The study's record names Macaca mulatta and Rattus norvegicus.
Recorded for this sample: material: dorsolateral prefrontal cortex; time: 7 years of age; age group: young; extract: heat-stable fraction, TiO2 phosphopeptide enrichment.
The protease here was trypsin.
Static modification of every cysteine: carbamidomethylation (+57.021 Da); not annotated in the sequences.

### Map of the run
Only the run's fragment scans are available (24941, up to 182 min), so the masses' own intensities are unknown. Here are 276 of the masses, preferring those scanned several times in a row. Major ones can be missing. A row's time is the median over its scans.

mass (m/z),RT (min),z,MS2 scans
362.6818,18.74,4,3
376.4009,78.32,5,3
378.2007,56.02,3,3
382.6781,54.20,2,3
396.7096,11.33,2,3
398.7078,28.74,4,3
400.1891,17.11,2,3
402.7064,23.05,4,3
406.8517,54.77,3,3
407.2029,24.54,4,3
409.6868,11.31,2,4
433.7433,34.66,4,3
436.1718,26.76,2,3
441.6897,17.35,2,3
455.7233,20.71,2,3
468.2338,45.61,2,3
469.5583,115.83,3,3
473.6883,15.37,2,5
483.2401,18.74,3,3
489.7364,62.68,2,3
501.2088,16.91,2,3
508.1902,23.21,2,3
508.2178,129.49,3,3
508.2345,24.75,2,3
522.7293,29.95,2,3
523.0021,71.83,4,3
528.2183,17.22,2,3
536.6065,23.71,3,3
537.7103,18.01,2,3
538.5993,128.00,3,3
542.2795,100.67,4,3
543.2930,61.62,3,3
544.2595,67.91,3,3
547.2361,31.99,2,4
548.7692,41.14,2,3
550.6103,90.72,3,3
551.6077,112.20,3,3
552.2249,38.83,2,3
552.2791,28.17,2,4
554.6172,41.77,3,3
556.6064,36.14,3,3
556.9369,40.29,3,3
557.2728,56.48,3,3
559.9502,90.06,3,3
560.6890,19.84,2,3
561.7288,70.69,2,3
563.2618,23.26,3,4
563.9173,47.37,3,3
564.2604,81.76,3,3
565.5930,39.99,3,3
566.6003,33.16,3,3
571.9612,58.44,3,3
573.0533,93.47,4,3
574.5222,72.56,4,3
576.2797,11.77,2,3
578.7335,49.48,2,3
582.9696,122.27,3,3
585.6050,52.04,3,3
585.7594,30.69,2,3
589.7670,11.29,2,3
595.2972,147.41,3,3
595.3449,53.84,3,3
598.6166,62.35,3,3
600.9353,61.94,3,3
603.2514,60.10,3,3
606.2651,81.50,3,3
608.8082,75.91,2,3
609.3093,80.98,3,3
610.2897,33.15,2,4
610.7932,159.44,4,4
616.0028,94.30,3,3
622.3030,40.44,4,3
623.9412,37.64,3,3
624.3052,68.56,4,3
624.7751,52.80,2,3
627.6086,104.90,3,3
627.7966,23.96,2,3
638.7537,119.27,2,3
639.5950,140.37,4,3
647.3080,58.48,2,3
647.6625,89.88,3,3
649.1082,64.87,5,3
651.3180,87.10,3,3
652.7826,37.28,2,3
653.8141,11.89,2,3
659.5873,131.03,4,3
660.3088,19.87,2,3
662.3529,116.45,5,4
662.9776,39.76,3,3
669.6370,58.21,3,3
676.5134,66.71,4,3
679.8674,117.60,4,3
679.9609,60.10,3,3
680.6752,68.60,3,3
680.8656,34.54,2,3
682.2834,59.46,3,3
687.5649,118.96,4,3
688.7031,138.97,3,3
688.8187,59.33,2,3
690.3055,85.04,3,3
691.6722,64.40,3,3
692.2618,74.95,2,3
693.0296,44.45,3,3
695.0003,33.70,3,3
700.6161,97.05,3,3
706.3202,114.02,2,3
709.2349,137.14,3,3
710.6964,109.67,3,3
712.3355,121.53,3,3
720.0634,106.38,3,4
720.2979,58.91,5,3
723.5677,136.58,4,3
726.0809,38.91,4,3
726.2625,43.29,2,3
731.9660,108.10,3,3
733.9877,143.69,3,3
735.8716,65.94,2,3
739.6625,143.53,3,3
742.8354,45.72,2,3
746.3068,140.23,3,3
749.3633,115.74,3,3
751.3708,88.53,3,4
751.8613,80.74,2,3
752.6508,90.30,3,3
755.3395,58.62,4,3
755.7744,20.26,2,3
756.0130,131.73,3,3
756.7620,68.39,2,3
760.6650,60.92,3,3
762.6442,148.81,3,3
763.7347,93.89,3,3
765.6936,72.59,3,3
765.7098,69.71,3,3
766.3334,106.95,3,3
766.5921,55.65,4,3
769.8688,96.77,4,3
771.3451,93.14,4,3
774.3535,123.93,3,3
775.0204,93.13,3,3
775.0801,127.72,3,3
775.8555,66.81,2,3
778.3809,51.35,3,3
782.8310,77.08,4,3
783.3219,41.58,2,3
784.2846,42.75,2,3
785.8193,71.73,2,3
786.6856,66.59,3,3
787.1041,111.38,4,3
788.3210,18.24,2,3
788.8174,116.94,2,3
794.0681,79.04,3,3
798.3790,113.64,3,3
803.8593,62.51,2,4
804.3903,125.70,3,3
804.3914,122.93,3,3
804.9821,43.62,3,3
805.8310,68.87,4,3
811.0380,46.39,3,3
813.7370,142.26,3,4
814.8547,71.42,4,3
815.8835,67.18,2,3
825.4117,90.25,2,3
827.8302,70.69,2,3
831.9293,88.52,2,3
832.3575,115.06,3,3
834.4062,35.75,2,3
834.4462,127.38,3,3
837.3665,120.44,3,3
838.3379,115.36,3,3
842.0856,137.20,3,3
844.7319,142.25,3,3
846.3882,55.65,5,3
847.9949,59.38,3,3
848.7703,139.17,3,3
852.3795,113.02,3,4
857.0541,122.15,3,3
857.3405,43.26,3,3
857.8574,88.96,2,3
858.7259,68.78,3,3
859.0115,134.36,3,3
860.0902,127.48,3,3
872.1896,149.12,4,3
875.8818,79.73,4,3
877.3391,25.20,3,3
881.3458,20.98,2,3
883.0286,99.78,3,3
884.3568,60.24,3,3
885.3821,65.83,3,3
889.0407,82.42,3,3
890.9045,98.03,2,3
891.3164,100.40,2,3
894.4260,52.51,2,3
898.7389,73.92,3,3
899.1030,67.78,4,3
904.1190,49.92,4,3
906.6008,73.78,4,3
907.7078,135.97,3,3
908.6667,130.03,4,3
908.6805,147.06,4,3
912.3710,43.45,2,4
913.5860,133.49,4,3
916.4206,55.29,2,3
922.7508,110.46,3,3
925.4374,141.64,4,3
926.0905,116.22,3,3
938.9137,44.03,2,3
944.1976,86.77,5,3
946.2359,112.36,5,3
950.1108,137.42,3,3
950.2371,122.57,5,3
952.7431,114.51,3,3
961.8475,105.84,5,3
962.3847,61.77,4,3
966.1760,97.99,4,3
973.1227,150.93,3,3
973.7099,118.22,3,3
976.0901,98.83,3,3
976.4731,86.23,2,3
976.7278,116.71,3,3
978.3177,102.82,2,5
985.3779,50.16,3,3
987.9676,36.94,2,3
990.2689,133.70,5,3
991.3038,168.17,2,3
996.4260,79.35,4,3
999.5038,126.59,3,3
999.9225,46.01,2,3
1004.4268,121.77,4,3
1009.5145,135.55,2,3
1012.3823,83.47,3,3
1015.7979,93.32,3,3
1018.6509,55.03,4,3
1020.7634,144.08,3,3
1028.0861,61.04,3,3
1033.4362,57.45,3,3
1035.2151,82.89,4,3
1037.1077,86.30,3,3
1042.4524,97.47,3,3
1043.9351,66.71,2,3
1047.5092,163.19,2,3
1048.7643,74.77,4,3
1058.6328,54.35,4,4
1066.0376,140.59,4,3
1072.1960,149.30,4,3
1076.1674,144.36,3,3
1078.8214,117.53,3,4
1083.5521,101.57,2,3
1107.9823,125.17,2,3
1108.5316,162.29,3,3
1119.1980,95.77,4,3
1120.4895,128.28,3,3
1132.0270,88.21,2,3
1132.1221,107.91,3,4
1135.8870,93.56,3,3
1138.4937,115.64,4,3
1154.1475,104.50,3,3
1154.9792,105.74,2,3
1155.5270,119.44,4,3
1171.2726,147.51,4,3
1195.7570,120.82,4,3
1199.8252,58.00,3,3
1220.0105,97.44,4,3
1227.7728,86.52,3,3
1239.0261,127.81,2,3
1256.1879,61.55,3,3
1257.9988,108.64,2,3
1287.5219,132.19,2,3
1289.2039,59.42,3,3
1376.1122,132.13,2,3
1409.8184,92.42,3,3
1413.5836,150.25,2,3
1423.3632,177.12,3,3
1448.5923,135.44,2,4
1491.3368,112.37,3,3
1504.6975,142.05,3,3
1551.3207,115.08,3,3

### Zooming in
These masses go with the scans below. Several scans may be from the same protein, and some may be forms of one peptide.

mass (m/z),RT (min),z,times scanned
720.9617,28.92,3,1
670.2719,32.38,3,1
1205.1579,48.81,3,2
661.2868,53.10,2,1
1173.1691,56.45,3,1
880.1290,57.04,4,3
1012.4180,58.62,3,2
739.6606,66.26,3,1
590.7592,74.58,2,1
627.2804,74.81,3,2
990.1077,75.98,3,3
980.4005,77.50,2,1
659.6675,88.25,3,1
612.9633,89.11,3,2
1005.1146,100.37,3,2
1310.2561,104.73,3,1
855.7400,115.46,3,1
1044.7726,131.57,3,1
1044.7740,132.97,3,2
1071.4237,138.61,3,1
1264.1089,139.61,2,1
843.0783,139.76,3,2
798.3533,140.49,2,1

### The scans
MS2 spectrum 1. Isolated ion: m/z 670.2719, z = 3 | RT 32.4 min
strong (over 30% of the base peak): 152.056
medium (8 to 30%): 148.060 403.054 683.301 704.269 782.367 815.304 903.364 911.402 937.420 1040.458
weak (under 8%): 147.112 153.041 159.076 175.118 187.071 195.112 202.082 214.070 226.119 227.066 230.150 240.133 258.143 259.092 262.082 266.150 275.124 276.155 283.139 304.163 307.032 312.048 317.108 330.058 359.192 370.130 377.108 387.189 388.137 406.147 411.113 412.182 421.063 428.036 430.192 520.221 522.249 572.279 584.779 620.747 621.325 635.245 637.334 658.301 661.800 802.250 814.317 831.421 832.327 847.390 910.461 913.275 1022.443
Peptide candidates:
1) TKEYVSNDAAQS[Phospho]DDEEK: 0.99
From: WD repeat-containing protein 44 (WDR44, H9ZAC9)
Assigned peaks: 903.364 = y8-H3PO4 | 704.269 = y6-H3PO4 | 937.420 = b8 | 621.325 = b5 | 832.327 = y7-H3PO4 | 522.249 = b4 | 802.250 = y6 | 230.150 = b2 | 276.155 = y2 | 147.112 = y1 | 359.192 = b3 | 913.275 = y7-NH3 | 317.108 = SND internal | 258.143 = y2-H2O | 520.221 = y4 | 635.245 = y5 | 387.189 = y3-H2O

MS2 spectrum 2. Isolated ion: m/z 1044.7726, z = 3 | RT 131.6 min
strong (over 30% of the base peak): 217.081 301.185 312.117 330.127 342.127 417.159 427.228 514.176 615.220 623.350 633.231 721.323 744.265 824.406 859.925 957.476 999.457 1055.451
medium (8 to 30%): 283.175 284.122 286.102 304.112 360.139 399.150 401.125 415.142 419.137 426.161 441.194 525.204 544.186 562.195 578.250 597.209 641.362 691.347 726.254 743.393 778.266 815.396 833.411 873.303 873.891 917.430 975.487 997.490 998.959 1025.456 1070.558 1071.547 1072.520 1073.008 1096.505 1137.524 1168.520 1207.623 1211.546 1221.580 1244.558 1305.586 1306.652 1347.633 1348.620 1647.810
Peptide candidates:
1) [Acetyl]-ASESDTEEFYDAPEDVHLGGGYPVGS[Phospho]PGK: 0.99
From: WD repeat-containing protein 44 (WDR44, H9ZAC9)
Assigned peaks: 301.185 = y3 | 312.117 = b3-H2O | 427.228 = y5-H3PO4 | 217.081 = SE internal | 623.350 = y7-H3PO4 | 957.476 = y11-H3PO4 | 721.323 = y7 | 744.265 = b7-H2O | 330.127 = b3 | 615.220 = b6-H2O | 824.406 = y17-H3PO4++ | 859.925 = y18-H3PO4++ | 633.231 = b6 | 342.127 = PED internal | 1055.451 = y11 | 514.176 = b5-H2O | 999.457 = y20-H3PO4++ M+1 | 417.159 = b4 | 1207.623 = y13-H3PO4 | 1647.810 = y17-H3PO4 | 304.112 = SES internal | 284.122 = DAP internal | 1070.558 = y12-H3PO4 | 286.102 = SES-H2O internal | 360.139 = TEE internal | 917.430 = y19-H3PO4++ | 419.137 = SESD internal | 998.959 = y20-H3PO4++ | 399.150 = b4-H2O | 873.303 = b8-H2O | 1305.586 = y13 | 426.161 = FYD internal | 525.204 = y5 | 578.250 = PEDVH internal | 441.194 = PEDV internal | 283.175 = y3-H2O

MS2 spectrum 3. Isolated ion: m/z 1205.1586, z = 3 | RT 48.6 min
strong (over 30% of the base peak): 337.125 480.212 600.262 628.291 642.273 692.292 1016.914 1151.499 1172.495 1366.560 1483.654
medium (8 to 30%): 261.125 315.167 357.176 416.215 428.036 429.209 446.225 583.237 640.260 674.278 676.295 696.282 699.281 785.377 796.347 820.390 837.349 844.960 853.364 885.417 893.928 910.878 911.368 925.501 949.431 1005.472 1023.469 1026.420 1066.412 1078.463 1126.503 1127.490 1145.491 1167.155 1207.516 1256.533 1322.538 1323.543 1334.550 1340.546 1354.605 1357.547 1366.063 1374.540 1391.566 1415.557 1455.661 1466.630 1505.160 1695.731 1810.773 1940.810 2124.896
Peptide candidates:
1) NLENEGKPEDEVEPDDEGKS[Phospho]DEEEKPDM[Oxidation]EGK: 0.99
From: Transcription elongation factor A like 6 (TCEAL6, F6V1R2)
Assigned peaks: 692.292 = y6 | 1483.654 = b13 | 1366.560 = y24-H3PO4++ M+1 | 480.212 = y4 | 1016.914 = y18-H3PO4++ | 600.262 = b5 | 628.291 = y6-CH4SO | 1172.495 = precursor-H3PO4+++ | 642.273 = PDDEGK internal | 1391.566 = y12-H3PO4 | 357.176 = b3 | 820.390 = y7 | 1366.063 = y24-H3PO4++ | 696.282 = y12-H3PO4++ | 785.377 = b7 | 1810.773 = b16 | 1207.516 = y10 | 1323.543 = y11 M+1 | 853.364 = y15-H3PO4++ | 1695.731 = b15 | 1126.503 = b10 | 1354.605 = b12 | 1466.630 = b13-NH3 | 949.431 = y8 | 699.281 = PEDEVE internal | 910.878 = y16-H3PO4++ | 1455.661 = a13 | 1322.538 = y11 | 2124.896 = b19 | 1078.463 = y9 | 583.237 = b5-NH3 | 315.167 = y3-H2O | 416.215 = y4-CH4SO | 674.278 = y6-H2O | 429.209 = NEGK internal | 640.260 = b6-NH3

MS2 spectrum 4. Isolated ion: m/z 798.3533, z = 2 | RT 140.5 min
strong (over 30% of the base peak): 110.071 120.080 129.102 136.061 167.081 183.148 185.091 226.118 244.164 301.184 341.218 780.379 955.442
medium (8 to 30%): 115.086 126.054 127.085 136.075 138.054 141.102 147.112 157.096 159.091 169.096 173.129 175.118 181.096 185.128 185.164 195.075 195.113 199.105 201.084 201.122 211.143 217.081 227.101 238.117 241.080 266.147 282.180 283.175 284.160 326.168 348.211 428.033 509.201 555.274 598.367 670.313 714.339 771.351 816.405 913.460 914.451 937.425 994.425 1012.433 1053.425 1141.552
Peptide candidates: unidentified

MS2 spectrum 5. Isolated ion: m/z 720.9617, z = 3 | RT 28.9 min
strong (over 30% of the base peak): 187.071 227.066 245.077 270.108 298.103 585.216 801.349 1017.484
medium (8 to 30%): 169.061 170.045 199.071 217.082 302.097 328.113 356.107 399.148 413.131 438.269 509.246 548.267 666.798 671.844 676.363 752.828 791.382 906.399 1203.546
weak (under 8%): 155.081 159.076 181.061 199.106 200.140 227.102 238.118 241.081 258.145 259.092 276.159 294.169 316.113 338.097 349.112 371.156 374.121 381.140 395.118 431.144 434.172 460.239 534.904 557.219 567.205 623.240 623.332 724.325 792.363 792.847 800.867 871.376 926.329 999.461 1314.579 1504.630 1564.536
Peptide candidates:
1) EDEGEPGDEGQ[Deamidated]PEDKGSQEK: 0.98
From: Transcription elongation factor A like 6 (TCEAL6, F6V1R2)
Assigned peaks: 801.349 = y15++ | 1017.484 = y9 | 187.071 = EG internal | 585.216 = PGDEGQ[Deamidated] internal | 270.108 = PGD internal | 227.066 = b2-H2O | 245.077 = b2 | 298.103 = EGE-H2O internal | 413.131 = b4-H2O | 356.107 = b3-H2O | 399.148 = EPGD internal | 509.246 = y9++ | 548.267 = y5 | 676.363 = y6 | 1203.546 = y11 | 217.082 = a2 | 791.382 = y7 | 752.828 = y14++ | 666.798 = y12++ | 302.097 = DEG internal | 169.061 = EG-H2O internal | 1504.630 = y14 | 374.121 = b3 | 227.102 = EP internal | 431.144 = b4 | 316.113 = EGE internal | 1314.579 = y12-H2O | 155.081 = PG internal | 199.106 = EP-CO internal | 276.159 = y2 | 159.076 = EG-CO internal | 258.145 = y2-H2O

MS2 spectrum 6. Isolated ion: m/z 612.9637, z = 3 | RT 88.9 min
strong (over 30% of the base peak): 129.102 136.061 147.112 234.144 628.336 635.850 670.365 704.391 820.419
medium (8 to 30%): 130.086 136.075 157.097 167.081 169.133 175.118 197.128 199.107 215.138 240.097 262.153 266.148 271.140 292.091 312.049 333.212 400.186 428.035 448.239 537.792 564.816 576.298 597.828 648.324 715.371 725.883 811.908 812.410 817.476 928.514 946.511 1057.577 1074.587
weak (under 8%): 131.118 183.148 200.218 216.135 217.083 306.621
Peptide candidates:
1) VGNES[Phospho]PVQELKQDVSK: 0.99
From: WD repeat-containing protein 44 (WDR44, H9ZAC9)
Assigned peaks: 129.102 = a2 | 234.144 = y2 | 820.419 = y15-H3PO4++ | 635.850 = y11++ | 670.365 = y12-H3PO4++ | 704.391 = y6 | 147.112 = y1 | 333.212 = y3 | 169.133 = PV-CO internal | 946.511 = y8 | 576.298 = y5 | 130.086 = y1-NH3 | 448.239 = y4 | 157.097 = b2 | 928.514 = y8-H2O | 197.128 = PV internal | 817.476 = y7 | 537.792 = y9++ | 271.140 = b3 | 216.135 = y2-H2O

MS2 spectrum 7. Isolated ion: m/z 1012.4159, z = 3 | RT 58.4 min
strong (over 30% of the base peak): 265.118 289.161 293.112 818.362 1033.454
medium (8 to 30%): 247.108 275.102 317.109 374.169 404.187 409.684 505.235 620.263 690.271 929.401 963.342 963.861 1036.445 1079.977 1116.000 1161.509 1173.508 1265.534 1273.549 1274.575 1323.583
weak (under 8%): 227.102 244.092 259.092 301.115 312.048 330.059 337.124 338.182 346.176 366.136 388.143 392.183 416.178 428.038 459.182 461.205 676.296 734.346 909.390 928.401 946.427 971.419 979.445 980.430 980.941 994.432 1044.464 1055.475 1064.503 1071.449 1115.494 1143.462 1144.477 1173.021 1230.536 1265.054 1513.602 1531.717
Peptide candidates:
1) EYVSNDAAQS[Phospho]DDEEKLQSQPTDTDGGR: 0.99
From: WD repeat-containing protein 44 (WDR44, H9ZAC9)
Assigned peaks: 818.362 = y8 | 265.118 = a2 | 293.112 = b2 | 289.161 = y3 | 1033.454 = y10 | 505.235 = y5 | 1161.509 = y11 | 374.169 = b3-H2O | 317.109 = SND internal | 409.684 = y8++ | 1273.549 = y24-H3PO4++ | 1079.977 = y20-H3PO4++ | 275.102 = b2-H2O | 690.271 = b6-H2O | 929.401 = y9-NH3 | 620.263 = y6 | 404.187 = y4 | 1116.000 = y21-H3PO4++ M+1 | 980.430 = y18-H3PO4++ | 946.427 = y9 | 1044.464 = y19-H3PO4++ | 1144.477 = y11-NH3 | 461.205 = b4-H2O | 1531.717 = y14 | 392.183 = b3 | 1115.494 = y21-H3PO4++ | 259.092 = EE internal | 928.401 = y9-H2O | 388.143 = SNDA internal | 416.178 = VSND internal | 301.115 = NDA internal

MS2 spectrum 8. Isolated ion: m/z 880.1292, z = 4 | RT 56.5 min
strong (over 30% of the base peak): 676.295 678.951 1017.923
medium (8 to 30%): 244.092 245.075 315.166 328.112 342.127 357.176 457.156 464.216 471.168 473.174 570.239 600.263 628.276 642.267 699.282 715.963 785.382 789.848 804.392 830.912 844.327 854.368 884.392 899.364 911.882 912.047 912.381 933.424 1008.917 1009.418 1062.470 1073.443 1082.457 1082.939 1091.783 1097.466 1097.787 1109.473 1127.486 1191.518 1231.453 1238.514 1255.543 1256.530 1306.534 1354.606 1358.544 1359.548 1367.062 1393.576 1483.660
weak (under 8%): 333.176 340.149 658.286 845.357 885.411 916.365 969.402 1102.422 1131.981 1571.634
Compared with scan 3, this peptide measures about 95.97 Da lighter. Recurring here: that scan's b3, b5, b7, b12 and b13.
Peptide candidates:
1) NLENEGKPEDEVEPDDEGKSDEEEKPDMEGK: 0.99
From: Transcription elongation factor A like 6 (TCEAL6, F6V1R2)
Assigned peaks: 1017.923 = y18++ | 676.295 = y6 | 678.951 = y18+++ | 464.216 = y4 | 357.176 = b3 | 1393.576 = y12 | 1367.062 = y24++ | 1073.443 = y19-H2O++ | 1255.543 = b11 | 912.381 = y16++ M+1 | 804.392 = y7 | 1483.660 = b13 | 699.282 = PEDEVE internal | 471.168 = PEDE internal | 1009.418 = y18-NH3++ | 854.368 = y15++ | 911.882 = y16++ | 642.267 = PDDEGK internal | 600.263 = b5 | 244.092 = EN internal | 933.424 = y8 | 1238.514 = b11-NH3 | 1062.470 = y9 | 1191.518 = y10 | 628.276 = b11++ | 1008.917 = y18-H2O++ | 789.848 = y14++ | 1082.457 = y19++ | 342.127 = PED internal | 457.156 = EPDD internal | 570.239 = PEDEV internal | 1097.466 = y29+++ | 1306.534 = y11 | 1358.544 = y24-NH3++ | 328.112 = PDD internal | 1354.606 = b12 | 785.382 = b7 | 315.166 = y3-H2O | 245.075 = ED internal | 1109.473 = b10-NH3 | 969.402 = y17++ | 845.357 = y15-H2O++ | 340.149 = b3-NH3 | 1131.981 = y20++ | 658.286 = y6-H2O | 333.176 = y3

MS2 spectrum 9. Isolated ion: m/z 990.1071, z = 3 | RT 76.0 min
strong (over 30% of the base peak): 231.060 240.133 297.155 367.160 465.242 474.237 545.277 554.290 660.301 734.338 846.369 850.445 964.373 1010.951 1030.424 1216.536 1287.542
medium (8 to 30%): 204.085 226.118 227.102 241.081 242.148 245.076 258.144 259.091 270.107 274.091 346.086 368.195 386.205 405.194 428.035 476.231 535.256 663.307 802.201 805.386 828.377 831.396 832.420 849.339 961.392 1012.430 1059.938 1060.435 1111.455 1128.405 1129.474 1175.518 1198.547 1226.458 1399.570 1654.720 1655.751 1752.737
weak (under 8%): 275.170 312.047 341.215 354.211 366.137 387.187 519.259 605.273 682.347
Peptide candidates:
1) GSLQPAPAQPPGDPAAQASVS[Phospho]N[Deamidated]GEDAGGGAGR: 0.90
From: Ubiquitin domain-containing protein UBFD1 (UBFD1, H9FX70)
Assigned peaks: 1010.951 = y23-H3PO4++ | 367.160 = PPGD internal | 846.369 = y10 | 545.277 = y7 | 850.445 = b9 | 240.133 = b3-H2O | 554.290 = b6 | 1216.536 = y14-H3PO4 | 1287.542 = y15-H3PO4 | 1030.424 = y12-H3PO4 | 660.301 = y8 | 297.155 = QPA internal | 465.242 = b5-H2O | 474.237 = y6 | 242.148 = LQ internal | 258.144 = b3 | 1654.720 = y19-H3PO4 | 1128.405 = y12 | 832.420 = b9-H2O | 961.392 = y11 | 1129.474 = y13-H3PO4 | 1060.435 = y23++ M+1 | 386.205 = b4 | 368.195 = b4-H2O | 226.118 = QP internal | 1059.938 = y23++ | 270.107 = PGD internal | 245.076 = ED internal | 1752.737 = y19

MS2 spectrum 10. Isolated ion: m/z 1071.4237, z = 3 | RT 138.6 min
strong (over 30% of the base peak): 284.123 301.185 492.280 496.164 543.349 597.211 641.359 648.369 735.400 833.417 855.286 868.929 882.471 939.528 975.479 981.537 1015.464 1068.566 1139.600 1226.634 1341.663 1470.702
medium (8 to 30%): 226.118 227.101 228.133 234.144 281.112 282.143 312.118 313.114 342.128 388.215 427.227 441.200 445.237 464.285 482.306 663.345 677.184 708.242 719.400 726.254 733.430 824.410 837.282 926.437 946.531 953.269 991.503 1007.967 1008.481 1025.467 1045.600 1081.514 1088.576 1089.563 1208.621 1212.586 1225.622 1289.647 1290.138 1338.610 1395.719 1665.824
Peptide candidates:
1) [Acetyl]-AS[Phospho]ES[Phospho]DTEEFYDAPEDVHLGGGYPVGSPGK: 0.35
2) [Acetyl]-AS[Phospho]ESDT[Phospho]EEFYDAPEDVHLGGGYPVGSPGK: 0.30
3) [Acetyl]-ASES[Phospho]DT[Phospho]EEFYDAPEDVHLGGGYPVGSPGK: 0.25
From: WD repeat-containing protein 44 (WDR44, H9ZAC9)
Assigned peaks (first sequence): 301.185 = y3 | 975.479 = y11 | 641.359 = y7 | 833.417 = y17++ | 284.123 = DAP internal | 868.929 = y18++ | 312.118 = b3-H3PO4 | 342.128 = PED internal | 1225.622 = y13 | 445.237 = y5 | 228.133 = LGG internal | 1088.576 = y12 | 1007.967 = y20++ | 1081.514 = y21++ | 1208.621 = y13-NH3 | 926.437 = y19++ | 427.227 = y5-H2O | 1665.824 = y17 | 824.410 = y17-H2O++ | 388.215 = y4 | 953.269 = b8-H3PO4

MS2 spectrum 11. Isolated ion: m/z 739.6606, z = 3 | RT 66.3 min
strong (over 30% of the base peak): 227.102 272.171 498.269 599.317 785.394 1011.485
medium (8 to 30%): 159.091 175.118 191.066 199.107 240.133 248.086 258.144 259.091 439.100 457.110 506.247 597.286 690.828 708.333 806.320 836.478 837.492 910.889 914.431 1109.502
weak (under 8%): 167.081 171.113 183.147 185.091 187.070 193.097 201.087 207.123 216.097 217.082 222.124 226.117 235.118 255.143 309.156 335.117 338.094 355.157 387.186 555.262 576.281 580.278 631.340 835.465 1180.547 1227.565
Peptide candidates:
1) NGS[Phospho]PNKQPSSEPEWTPEPR: 0.98
From: BAT2 N-terminal domain-containing protein (EGK_07267, A0A8J8XXK6)
Assigned peaks: 1011.485 = y8 | 272.171 = y2 | 785.394 = y6 | 498.269 = y4 | 227.102 = EP internal | 599.317 = y5 | 199.107 = TP internal | 506.247 = y8++ | 914.431 = y7 | 175.118 = y1 | 708.333 = b7-H3PO4 | 806.320 = b7 | 159.091 = imm(W) | 580.278 = b6-H3PO4 | 1227.565 = y10 | 185.091 = PS internal | 255.143 = y2-NH3 | 171.113 = TP-CO internal | 217.082 = SE internal | 226.117 = QP internal | 167.081 = PS-H2O internal

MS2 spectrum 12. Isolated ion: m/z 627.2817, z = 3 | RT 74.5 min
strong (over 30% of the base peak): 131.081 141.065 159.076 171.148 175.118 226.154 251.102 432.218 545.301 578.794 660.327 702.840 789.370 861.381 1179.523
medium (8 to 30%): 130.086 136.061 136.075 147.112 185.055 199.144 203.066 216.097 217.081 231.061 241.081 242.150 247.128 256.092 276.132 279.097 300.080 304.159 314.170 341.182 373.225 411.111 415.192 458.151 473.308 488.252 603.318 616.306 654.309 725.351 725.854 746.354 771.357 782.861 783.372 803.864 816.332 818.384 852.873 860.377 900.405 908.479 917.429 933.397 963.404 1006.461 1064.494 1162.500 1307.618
Peptide candidates:
1) GTDDSPKDFQEDLQER: 0.99
From: Transcription elongation factor A like 6 (TCEAL6, F6V1R2)
Assigned peaks: 789.370 = y6 | 545.301 = y4 | 660.327 = y5 | 1179.523 = y9 | 702.840 = y11++ | 226.154 = PK internal | 131.081 = a2 | 432.218 = y3 | 159.076 = b2 | 141.065 = b2-H2O | 175.118 = y1 | 861.381 = y14++ | 1064.494 = y8 | 917.429 = y7 | 256.092 = b3-H2O | 746.354 = y12++ | 963.404 = b9 | 900.405 = y7-NH3 | 304.159 = y2 | 803.864 = y13++ | 654.309 = y10++ | 231.061 = DD internal | 816.332 = b8 | 616.306 = PKDFQ internal | 852.873 = y14-NH3++ | 185.055 = DS-H2O internal | 341.182 = PKD internal | 458.151 = b5-H2O | 203.066 = DS internal | 488.252 = PKDF internal | 1162.500 = y9-NH3 | 415.192 = y3-NH3 | 1307.618 = y10 | 771.357 = y6-H2O | 276.132 = FQ internal | 217.081 = TD internal | 242.150 = LQ internal

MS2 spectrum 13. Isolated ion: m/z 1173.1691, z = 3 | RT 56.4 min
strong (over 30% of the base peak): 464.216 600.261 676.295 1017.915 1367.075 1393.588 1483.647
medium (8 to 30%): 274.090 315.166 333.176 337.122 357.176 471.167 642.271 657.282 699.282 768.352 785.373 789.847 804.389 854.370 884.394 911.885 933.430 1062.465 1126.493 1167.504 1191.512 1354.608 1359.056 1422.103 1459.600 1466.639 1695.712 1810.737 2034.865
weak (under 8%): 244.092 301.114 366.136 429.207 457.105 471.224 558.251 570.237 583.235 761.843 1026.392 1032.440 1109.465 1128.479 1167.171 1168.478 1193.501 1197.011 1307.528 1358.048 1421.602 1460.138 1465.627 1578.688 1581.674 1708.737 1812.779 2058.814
The same neutral mass as scan 8, in a different charge state and at about the same time. The peaks in common include scan 8's y9, y10, y12, y14++, y15++, y16++, y18++ and y24++.
Peptide candidates:
1) NLENEGKPEDEVEPDDEGKSDEEEKPDMEGK: 0.99
From: Transcription elongation factor A like 6 (TCEAL6, F6V1R2)
Assigned peaks: 676.295 = y6 | 1483.647 = b13 | 464.216 = y4 | 1367.075 = y24++ | 600.261 = b5 | 1393.588 = y12 | 1017.915 = y18++ | 804.389 = y7 | 1191.512 = y10 | 357.176 = b3 | 1126.493 = b10 | 699.282 = PEDEVE internal | 315.166 = y3-H2O | 1354.608 = b12 | 785.373 = b7 | 1167.504 = precursor-NH3+++ | 657.282 = b6 | 854.370 = y15++ | 642.271 = PDDEGK internal | 768.352 = b7-NH3 | 933.430 = y8 | 333.176 = y3 | 1466.639 = b13-NH3 | 1459.600 = y26++ | 1810.737 = b16 | 789.847 = y14++ | 1695.712 = b15 | 1422.103 = y25-H2O++ | 1062.465 = y9 | 471.167 = PEDE internal | 911.885 = y16++ | 244.092 = EN internal | 583.235 = b5-NH3 | 1358.048 = y24-H2O++ | 429.207 = NEGK internal | 471.224 = b4 | 1167.171 = precursor-H2O+++ | 301.114 = NEG internal | 1578.688 = y14 | 1421.602 = b25++ | 1465.627 = b13-H2O | 1109.465 = b10-NH3 | 570.237 = PEDEV internal

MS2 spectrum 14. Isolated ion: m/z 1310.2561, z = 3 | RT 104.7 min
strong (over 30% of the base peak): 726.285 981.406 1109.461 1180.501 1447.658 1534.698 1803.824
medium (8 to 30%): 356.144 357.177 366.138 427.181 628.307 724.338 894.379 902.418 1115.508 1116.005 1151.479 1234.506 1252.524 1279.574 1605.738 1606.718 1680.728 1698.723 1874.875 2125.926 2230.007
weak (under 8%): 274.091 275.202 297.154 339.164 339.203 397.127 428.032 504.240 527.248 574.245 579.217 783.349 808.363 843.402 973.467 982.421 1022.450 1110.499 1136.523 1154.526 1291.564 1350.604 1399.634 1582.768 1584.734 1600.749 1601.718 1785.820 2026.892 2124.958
Peptide candidates:
1) KGS[Phospho]PEFPAQETPTTFPEEAPTASPAVAQSSSSEEEAR selected as M+1: 0.99
From: BAT2 N-terminal domain-containing protein (EGK_07267, A0A8J8XXK6)
Assigned peaks: 1447.658 = y14 | 1803.824 = y18 | 1180.501 = y11 | 1534.698 = y15 | 981.406 = y9 | 726.285 = b6 | 1109.461 = y10 | 1234.506 = b11-H2O | 1252.524 = b11 | 427.181 = PEEA internal | 894.379 = b8 | 1698.723 = b15 | 2230.007 = y22 | 902.418 = y18++ | 356.144 = PEE internal | 1680.728 = b15-H2O | 1605.738 = y16 | 1874.875 = y19 | 1151.479 = b10 | 724.338 = y14++ | 1279.574 = y12 | 1116.005 = y22++ M+1 | 1115.508 = y22++ | 357.177 = PTAS internal | 628.307 = b6-H3PO4 | 1600.749 = b15-H3PO4 | 1785.820 = y18-H2O | 527.248 = b10-H3PO4++ | 1350.604 = y13 | 1154.526 = b11-H3PO4 | 2124.958 = b19 | 1022.450 = b9 | 1601.718 = y31++ | 339.203 = PAVA internal | 504.240 = y4 | 579.217 = b5 | 297.154 = PAQ internal

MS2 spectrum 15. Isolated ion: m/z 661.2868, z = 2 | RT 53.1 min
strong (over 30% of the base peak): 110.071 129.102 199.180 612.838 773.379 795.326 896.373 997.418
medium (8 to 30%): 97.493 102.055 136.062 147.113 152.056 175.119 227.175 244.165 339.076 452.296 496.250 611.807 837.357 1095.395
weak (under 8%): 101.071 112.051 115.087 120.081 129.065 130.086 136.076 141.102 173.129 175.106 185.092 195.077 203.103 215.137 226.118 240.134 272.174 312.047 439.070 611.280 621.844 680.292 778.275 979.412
Peptide candidates:
1) LITTDS[Phospho]DGTYR: 0.99
From: KIAA1549 (KIAA1549, F7HS00)
Assigned peaks: 199.180 = a2 | 997.418 = y9-H3PO4 | 795.326 = y7-H3PO4 | 896.373 = y8-H3PO4 | 496.250 = y4 | 227.175 = b2 | 175.119 = y1 | 1095.395 = y9 | 611.280 = y5 | 203.103 = TT internal | 778.275 = y6 | 680.292 = y6-H3PO4 | 215.137 = IT internal | 175.106 = TT-CO internal | 136.076 = imm(Y) | 185.092 = TT-H2O internal

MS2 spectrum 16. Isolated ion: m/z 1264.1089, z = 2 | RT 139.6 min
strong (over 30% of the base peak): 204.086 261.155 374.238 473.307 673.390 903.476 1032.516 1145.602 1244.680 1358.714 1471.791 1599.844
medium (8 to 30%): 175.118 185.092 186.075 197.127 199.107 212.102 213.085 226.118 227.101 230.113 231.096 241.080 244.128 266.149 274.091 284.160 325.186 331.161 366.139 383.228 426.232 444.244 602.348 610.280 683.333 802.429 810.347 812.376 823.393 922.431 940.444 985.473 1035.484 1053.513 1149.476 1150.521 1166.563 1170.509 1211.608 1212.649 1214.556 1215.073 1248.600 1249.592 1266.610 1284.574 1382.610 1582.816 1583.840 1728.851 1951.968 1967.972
Peptide candidates:
1) LTQTSS[Phospho]TEQLNVLETEAEVLNK: 0.50
2) LTQTS[Phospho]STEQLNVLETEAEVLNK: 0.40
3) LTQTSST[Phospho]EQLNVLETEAEVLNK: 0.05
From: WD repeat-containing protein 44 (WDR44, H9ZAC9)
Assigned peaks (first sequence): 1145.602 = y10 | 1358.714 = y12 | 1032.516 = y9 | 903.476 = y8 | 261.155 = y2 | 374.238 = y3 | 473.307 = y4 | 1471.791 = y13 | 1599.844 = y14 | 673.390 = y6 | 1244.680 = y11 | 444.244 = b4 | 802.429 = y7 | 325.186 = b3-H2O | 602.348 = y5 | 231.096 = TE internal | 212.102 = TQ-H2O internal | 230.113 = TQ internal | 331.161 = TQT internal | 213.085 = TE-H2O internal | 197.127 = b2-H2O | 1382.610 = b12 | 244.128 = y2-NH3 | 1582.816 = y14-NH3 | 426.232 = b4-H2O

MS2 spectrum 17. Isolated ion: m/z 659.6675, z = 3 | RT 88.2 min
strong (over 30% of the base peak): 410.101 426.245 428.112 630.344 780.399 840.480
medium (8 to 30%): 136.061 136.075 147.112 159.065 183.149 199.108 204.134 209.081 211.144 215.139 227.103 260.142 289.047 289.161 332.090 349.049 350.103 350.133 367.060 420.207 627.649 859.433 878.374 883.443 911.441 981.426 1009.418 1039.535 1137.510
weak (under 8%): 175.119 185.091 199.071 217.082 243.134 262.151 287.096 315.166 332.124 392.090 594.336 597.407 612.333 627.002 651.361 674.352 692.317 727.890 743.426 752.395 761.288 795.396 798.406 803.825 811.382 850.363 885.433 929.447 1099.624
Peptide candidates:
1) SRLS[Phospho]PAGEMKPLPLSEGK: 0.70
2) S[Phospho]RLSPAGEMKPLPLSEGK: 0.25
From: BCL2 like 13 (BCL2L13, A0A1D5Q3M3)
Assigned peaks (first sequence): 840.480 = y8 | 630.344 = y6 | 426.245 = b4-H3PO4 | 780.399 = b8-H3PO4 | 911.441 = b9-H3PO4 | 878.374 = b8 | 1009.418 = b9 | 183.149 = PL-CO internal | 204.134 = y2 | 147.112 = y1 | 211.144 = PL internal | 420.207 = y4 | 981.426 = a9 | 260.142 = MK internal | 1039.535 = b10-H3PO4 | 1137.510 = b10 | 612.333 = y6-H2O | 217.082 = SE internal | 1099.624 = y10 | 651.361 = b7-H3PO4 | 692.317 = b6 | 743.426 = y7 | 594.336 = b6-H3PO4 | 262.151 = b5-H3PO4++ | 627.002 = precursor-H3PO4+++ | 199.071 = SE-H2O internal | 315.166 = y3-H2O

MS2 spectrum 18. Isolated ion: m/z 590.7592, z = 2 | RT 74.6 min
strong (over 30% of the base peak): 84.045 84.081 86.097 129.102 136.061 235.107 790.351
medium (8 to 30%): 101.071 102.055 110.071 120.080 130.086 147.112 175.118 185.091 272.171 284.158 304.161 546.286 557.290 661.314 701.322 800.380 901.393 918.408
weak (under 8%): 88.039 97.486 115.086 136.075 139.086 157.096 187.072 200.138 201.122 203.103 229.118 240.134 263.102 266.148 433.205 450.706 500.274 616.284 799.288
Peptide candidates:
1) DFQEDLQ[Deamidated]ER: 0.99
From: Transcription elongation factor A like 6 (TCEAL6, F6V1R2)
Assigned peaks: 235.107 = a2 | 86.097 = imm(L/I) | 790.351 = y6 | 84.045 = imm(E-H2O) | 102.055 = imm(E) | 120.080 = imm(F) | 175.118 = y1 | 661.314 = y5 | 901.393 = y7-NH3 | 918.408 = y7 | 101.071 = imm(Q) | 304.161 = y2 | 546.286 = y4 | 263.102 = b2 | 450.706 = y7-H2O++ | 433.205 = y3 | 88.039 = a1

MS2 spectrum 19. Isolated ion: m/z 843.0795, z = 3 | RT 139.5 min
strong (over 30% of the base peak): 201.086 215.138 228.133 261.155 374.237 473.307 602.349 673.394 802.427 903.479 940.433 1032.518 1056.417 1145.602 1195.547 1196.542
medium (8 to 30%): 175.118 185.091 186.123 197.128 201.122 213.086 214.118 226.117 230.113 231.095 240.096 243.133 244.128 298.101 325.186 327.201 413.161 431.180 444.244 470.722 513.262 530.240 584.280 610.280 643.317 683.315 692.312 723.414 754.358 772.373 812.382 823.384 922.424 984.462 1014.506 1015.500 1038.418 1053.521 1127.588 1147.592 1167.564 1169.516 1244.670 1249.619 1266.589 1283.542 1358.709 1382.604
Peptide candidates:
1) LTQTSS[Phospho]TEQLNVLETEAEVLNK: 0.40
2) LTQTS[Phospho]STEQLNVLETEAEVLNK: 0.30
3) LTQTSST[Phospho]EQLNVLETEAEVLNK: 0.25
From: WD repeat-containing protein 44 (WDR44, H9ZAC9)
Assigned peaks (first sequence): 1145.602 = y10 | 1032.518 = y9 | 903.479 = y8 | 261.155 = y2 | 374.237 = y3 | 673.394 = y6 | 228.133 = LN internal | 802.427 = y7 | 473.307 = y4 | 1056.417 = b9 | 602.349 = y5 | 201.086 = EA internal | 215.138 = b2 | 243.133 = LE internal | 325.186 = b3-H2O | 197.128 = b2-H2O | 1015.500 = y9-NH3 | 186.123 = NV-CO internal | 1014.506 = y9-H2O | 213.086 = TE-H2O internal | 327.201 = LNV internal | 244.128 = y2-NH3 | 1038.418 = b9-H2O | 1127.588 = y10-H2O | 444.244 = b4 | 214.118 = NV internal | 1283.542 = b11 | 1169.516 = b10 | 1382.604 = b12 | 1358.709 = y12 | 513.262 = b5-H2O | 1244.670 = y11 | 231.095 = TE internal | 230.113 = TQ internal

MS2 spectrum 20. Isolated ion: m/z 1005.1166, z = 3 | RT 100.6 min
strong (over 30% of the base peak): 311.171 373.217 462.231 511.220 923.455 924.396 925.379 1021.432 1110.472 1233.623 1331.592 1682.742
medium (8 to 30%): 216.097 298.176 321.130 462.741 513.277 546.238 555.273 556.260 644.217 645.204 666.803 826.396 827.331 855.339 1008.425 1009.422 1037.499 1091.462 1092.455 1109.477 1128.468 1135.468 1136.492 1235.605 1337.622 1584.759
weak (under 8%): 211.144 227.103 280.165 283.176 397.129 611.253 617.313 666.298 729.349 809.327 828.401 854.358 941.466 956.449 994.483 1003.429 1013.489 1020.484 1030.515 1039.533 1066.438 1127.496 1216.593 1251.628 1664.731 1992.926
Peptide candidates: no peptide assigned

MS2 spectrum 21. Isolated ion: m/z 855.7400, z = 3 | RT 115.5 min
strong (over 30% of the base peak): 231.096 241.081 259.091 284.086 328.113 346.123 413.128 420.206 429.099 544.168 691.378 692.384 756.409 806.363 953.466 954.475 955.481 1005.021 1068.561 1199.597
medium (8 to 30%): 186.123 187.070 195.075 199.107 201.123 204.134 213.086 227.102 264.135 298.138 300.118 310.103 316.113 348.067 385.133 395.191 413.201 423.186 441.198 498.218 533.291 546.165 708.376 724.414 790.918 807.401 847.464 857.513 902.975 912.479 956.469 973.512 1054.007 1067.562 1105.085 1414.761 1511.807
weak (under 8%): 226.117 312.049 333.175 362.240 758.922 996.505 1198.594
Peptide candidates:
1) EESLGEELS[Phospho]PPGEM[Oxidation]KPLLLSEGK: 0.99
From: BCL2 like 13 (BCL2L13, A0A1D5Q3M3)
Assigned peaks: 756.409 = y14++ | 328.113 = b3-H2O | 259.091 = b2 | 1005.021 = y19-H3PO4++ | 420.206 = y4 | 231.096 = a2 | 806.363 = b15-H3PO4++ | 241.081 = b2-H2O | 346.123 = b3 | 724.414 = y14-CH4SO++ | 498.218 = b5-H2O | 847.464 = y16-H3PO4++ | 204.134 = y2 | 1414.761 = y13 | 441.198 = b4-H2O | 1511.807 = y14 | 790.918 = y15-H3PO4++ | 533.291 = y5 | 316.113 = GEE internal | 186.123 = y2-H2O | 1054.007 = y19++ | 333.175 = y3

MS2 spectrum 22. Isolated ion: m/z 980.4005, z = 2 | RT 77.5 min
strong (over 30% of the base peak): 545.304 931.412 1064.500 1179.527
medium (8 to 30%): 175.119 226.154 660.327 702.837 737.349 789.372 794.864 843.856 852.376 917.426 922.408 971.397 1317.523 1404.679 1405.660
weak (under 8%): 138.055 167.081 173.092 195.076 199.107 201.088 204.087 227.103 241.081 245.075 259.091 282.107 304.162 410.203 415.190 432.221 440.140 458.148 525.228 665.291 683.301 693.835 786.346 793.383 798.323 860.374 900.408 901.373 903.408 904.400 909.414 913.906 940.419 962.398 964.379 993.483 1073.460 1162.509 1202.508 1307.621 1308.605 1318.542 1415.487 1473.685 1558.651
Against scan 12, the neutral mass is about 79.96 Da heavier. The peaks in common include that scan's y4, y5, y6, y7, y8, y9, y10 and y11++. Shifted by that mass, divided by the ion's charge: that scan's y12++ to 786.346, y13++ to 843.856, y14++ to 901.373.
Peptide candidates:
1) GTDDS[Phospho]PKDFQEDLQER: 0.99
From: Transcription elongation factor A like 6 (TCEAL6, F6V1R2)
Assigned peaks: 931.412 = precursor-H3PO4++ | 1179.527 = y9 | 545.304 = y4 | 1064.500 = y8 | 794.864 = y13-H3PO4++ | 702.837 = y11++ | 1404.679 = y11 | 175.119 = y1 | 660.327 = y5 | 971.397 = precursor-H2O++ | 852.376 = y14-H3PO4++ | 917.426 = y7 | 789.372 = y6 | 1317.523 = b12-H3PO4 | 843.856 = y13++ | 226.154 = PK internal | 737.349 = y12-H3PO4++ | 786.346 = y12++ | 432.221 = y3 | 901.373 = y14++ | 1307.621 = y10 | 798.323 = b8-H3PO4 | 458.148 = b5-H3PO4 | 304.162 = y2 | 1162.509 = y9-NH3 | 1202.508 = b11-H3PO4 | 440.140 = b8-NH3++ | 1473.685 = y12-H3PO4 | 900.408 = y7-NH3 | 693.835 = y11-H2O++ | 683.301 = b7-H3PO4 | 245.075 = ED internal | 415.190 = y3-NH3 | 1558.651 = b14-H3PO4 | 1415.487 = b12 | 1073.460 = b10-H3PO4

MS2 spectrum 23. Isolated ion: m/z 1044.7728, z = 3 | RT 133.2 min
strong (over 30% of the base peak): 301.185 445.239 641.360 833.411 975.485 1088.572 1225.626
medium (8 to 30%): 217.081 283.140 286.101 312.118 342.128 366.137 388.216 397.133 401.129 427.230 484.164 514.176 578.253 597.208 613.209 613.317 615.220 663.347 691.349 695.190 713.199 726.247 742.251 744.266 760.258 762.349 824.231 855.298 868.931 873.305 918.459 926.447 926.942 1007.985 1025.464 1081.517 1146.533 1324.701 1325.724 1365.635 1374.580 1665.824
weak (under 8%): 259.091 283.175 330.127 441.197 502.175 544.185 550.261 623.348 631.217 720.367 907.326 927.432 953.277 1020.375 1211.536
Peptide candidates:
1) [Acetyl]-ASES[Phospho]DTEEFYDAPEDVHLGGGYPVGSPGK: 0.85
2) [Acetyl]-ASESDT[Phospho]EEFYDAPEDVHLGGGYPVGSPGK: 0.05
3) [Acetyl]-AS[Phospho]ESDTEEFYDAPEDVHLGGGYPVGSPGK: 0.05
From: WD repeat-containing protein 44 (WDR44, H9ZAC9)
Assigned peaks (first sequence): 301.185 = y3 | 975.485 = y11 | 833.411 = y17++ | 641.360 = y7 | 1088.572 = y12 | 1225.626 = y13 | 445.239 = y5 | 868.931 = y18++ | 615.220 = b6-H3PO4 | 1665.824 = y17 | 342.128 = PED internal | 873.305 = b8-H3PO4 | 918.459 = y10 | 1007.985 = y20++ | 713.199 = b6 | 1081.517 = y21++ | 926.942 = y19++ M+1 | 578.253 = PEDVH internal | 388.216 = y4 | 1324.701 = y14 | 926.447 = y19++ | 217.081 = SE internal | 312.118 = b3-H2O | 824.231 = b7-H2O | 695.190 = b6-H2O | 427.230 = y5-H2O | 613.317 = y13++ | 514.176 = b5-H3PO4 | 744.266 = b7-H3PO4 | 1020.375 = b9-H3PO4 | 953.277 = b8-H2O | 283.175 = y3-H2O | 441.197 = PEDV internal | 623.348 = y7-H2O | 330.127 = b3 | 259.091 = EE internal | 720.367 = y15++

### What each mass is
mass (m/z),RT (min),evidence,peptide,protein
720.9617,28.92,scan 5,EDEGEPGDEGQ[Deamidated]PEDKGSQEK,TCEAL6
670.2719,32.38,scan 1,TKEYVSNDAAQS[Phospho]DDEEK,WDR44
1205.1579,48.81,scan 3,NLENEGKPEDEVEPDDEGKS[Phospho]DEEEKPDM[Oxidation]EGK,TCEAL6
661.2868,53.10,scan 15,LITTDS[Phospho]DGTYR,KIAA1549 (F7HS00)
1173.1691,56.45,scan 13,NLENEGKPEDEVEPDDEGKSDEEEKPDMEGK,TCEAL6
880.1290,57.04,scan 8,NLENEGKPEDEVEPDDEGKSDEEEKPDMEGK,TCEAL6
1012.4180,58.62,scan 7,EYVSNDAAQS[Phospho]DDEEKLQSQPTDTDGGR,WDR44
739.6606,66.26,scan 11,NGS[Phospho]PNKQPSSEPEWTPEPR,BAT2 N-terminal domain-containing protein (A0A8J8XXK6)
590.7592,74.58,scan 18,DFQEDLQ[Deamidated]ER,TCEAL6
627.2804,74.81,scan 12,GTDDSPKDFQEDLQER,TCEAL6
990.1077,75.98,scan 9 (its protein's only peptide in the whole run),GSLQPAPAQPPGDPAAQASVS[Phospho]N[Deamidated]GEDAGGGAGR,UBFD1 (rests on one peptide)
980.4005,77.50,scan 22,GTDDS[Phospho]PKDFQEDLQER,TCEAL6
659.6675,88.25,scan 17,SRLS[Phospho]PAGEMKPLPLSEGK (site uncertain),BCL2L13
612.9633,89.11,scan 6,VGNES[Phospho]PVQELKQDVSK,WDR44
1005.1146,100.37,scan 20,unknown,-
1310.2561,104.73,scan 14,KGS[Phospho]PEFPAQETPTTFPEEAPTASPAVAQSSSSEEEAR selected as M+1,BAT2 N-terminal domain-containing protein (A0A8J8XXK6)
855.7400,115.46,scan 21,EESLGEELS[Phospho]PPGEM[Oxidation]KPLLLSEGK,BCL2L13
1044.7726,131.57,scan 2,[Acetyl]-ASESDTEEFYDAPEDVHLGGGYPVGS[Phospho]PGK,WDR44
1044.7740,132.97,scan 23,[Acetyl]-ASES[Phospho]DTEEFYDAPEDVHLGGGYPVGSPGK (site uncertain),WDR44
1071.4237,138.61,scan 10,[Acetyl]-AS[Phospho]ES[Phospho]DTEEFYDAPEDVHLGGGYPVGSPGK (site uncertain),WDR44
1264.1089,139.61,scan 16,LTQTSS[Phospho]TEQLNVLETEAEVLNK (site uncertain),WDR44
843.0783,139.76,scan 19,LTQTSS[Phospho]TEQLNVLETEAEVLNK (site uncertain),WDR44
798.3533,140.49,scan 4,unknown,-

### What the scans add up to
- Scans 1, 2, 6, 7, 10, 16, 19 and 23: 5 peptides of WD repeat-containing protein 44 (WDR44, H9ZAC9). These scans cover residues 2-30, 46-61, 157-178 and 391-419 of its 912 residues.
- Scans 3, 5, 8, 12, 13, 18 and 22: 4 peptides of Transcription elongation factor A like 6 (TCEAL6, F6V1R2). These scans cover residues 11-41, 49-68 and 117-132 of its 200 residues.
- Scans 11 and 14: 2 peptides of BAT2 N-terminal domain-containing protein (EGK_07267, A0A8J8XXK6). These scans cover residues 574-610 and 905-923 of its 2229 residues.
- Scans 17 and 21: 2 peptides of BCL2 like 13 (BCL2L13, A0A1D5Q3M3). These scans cover residues 442-482 of its 509 residues.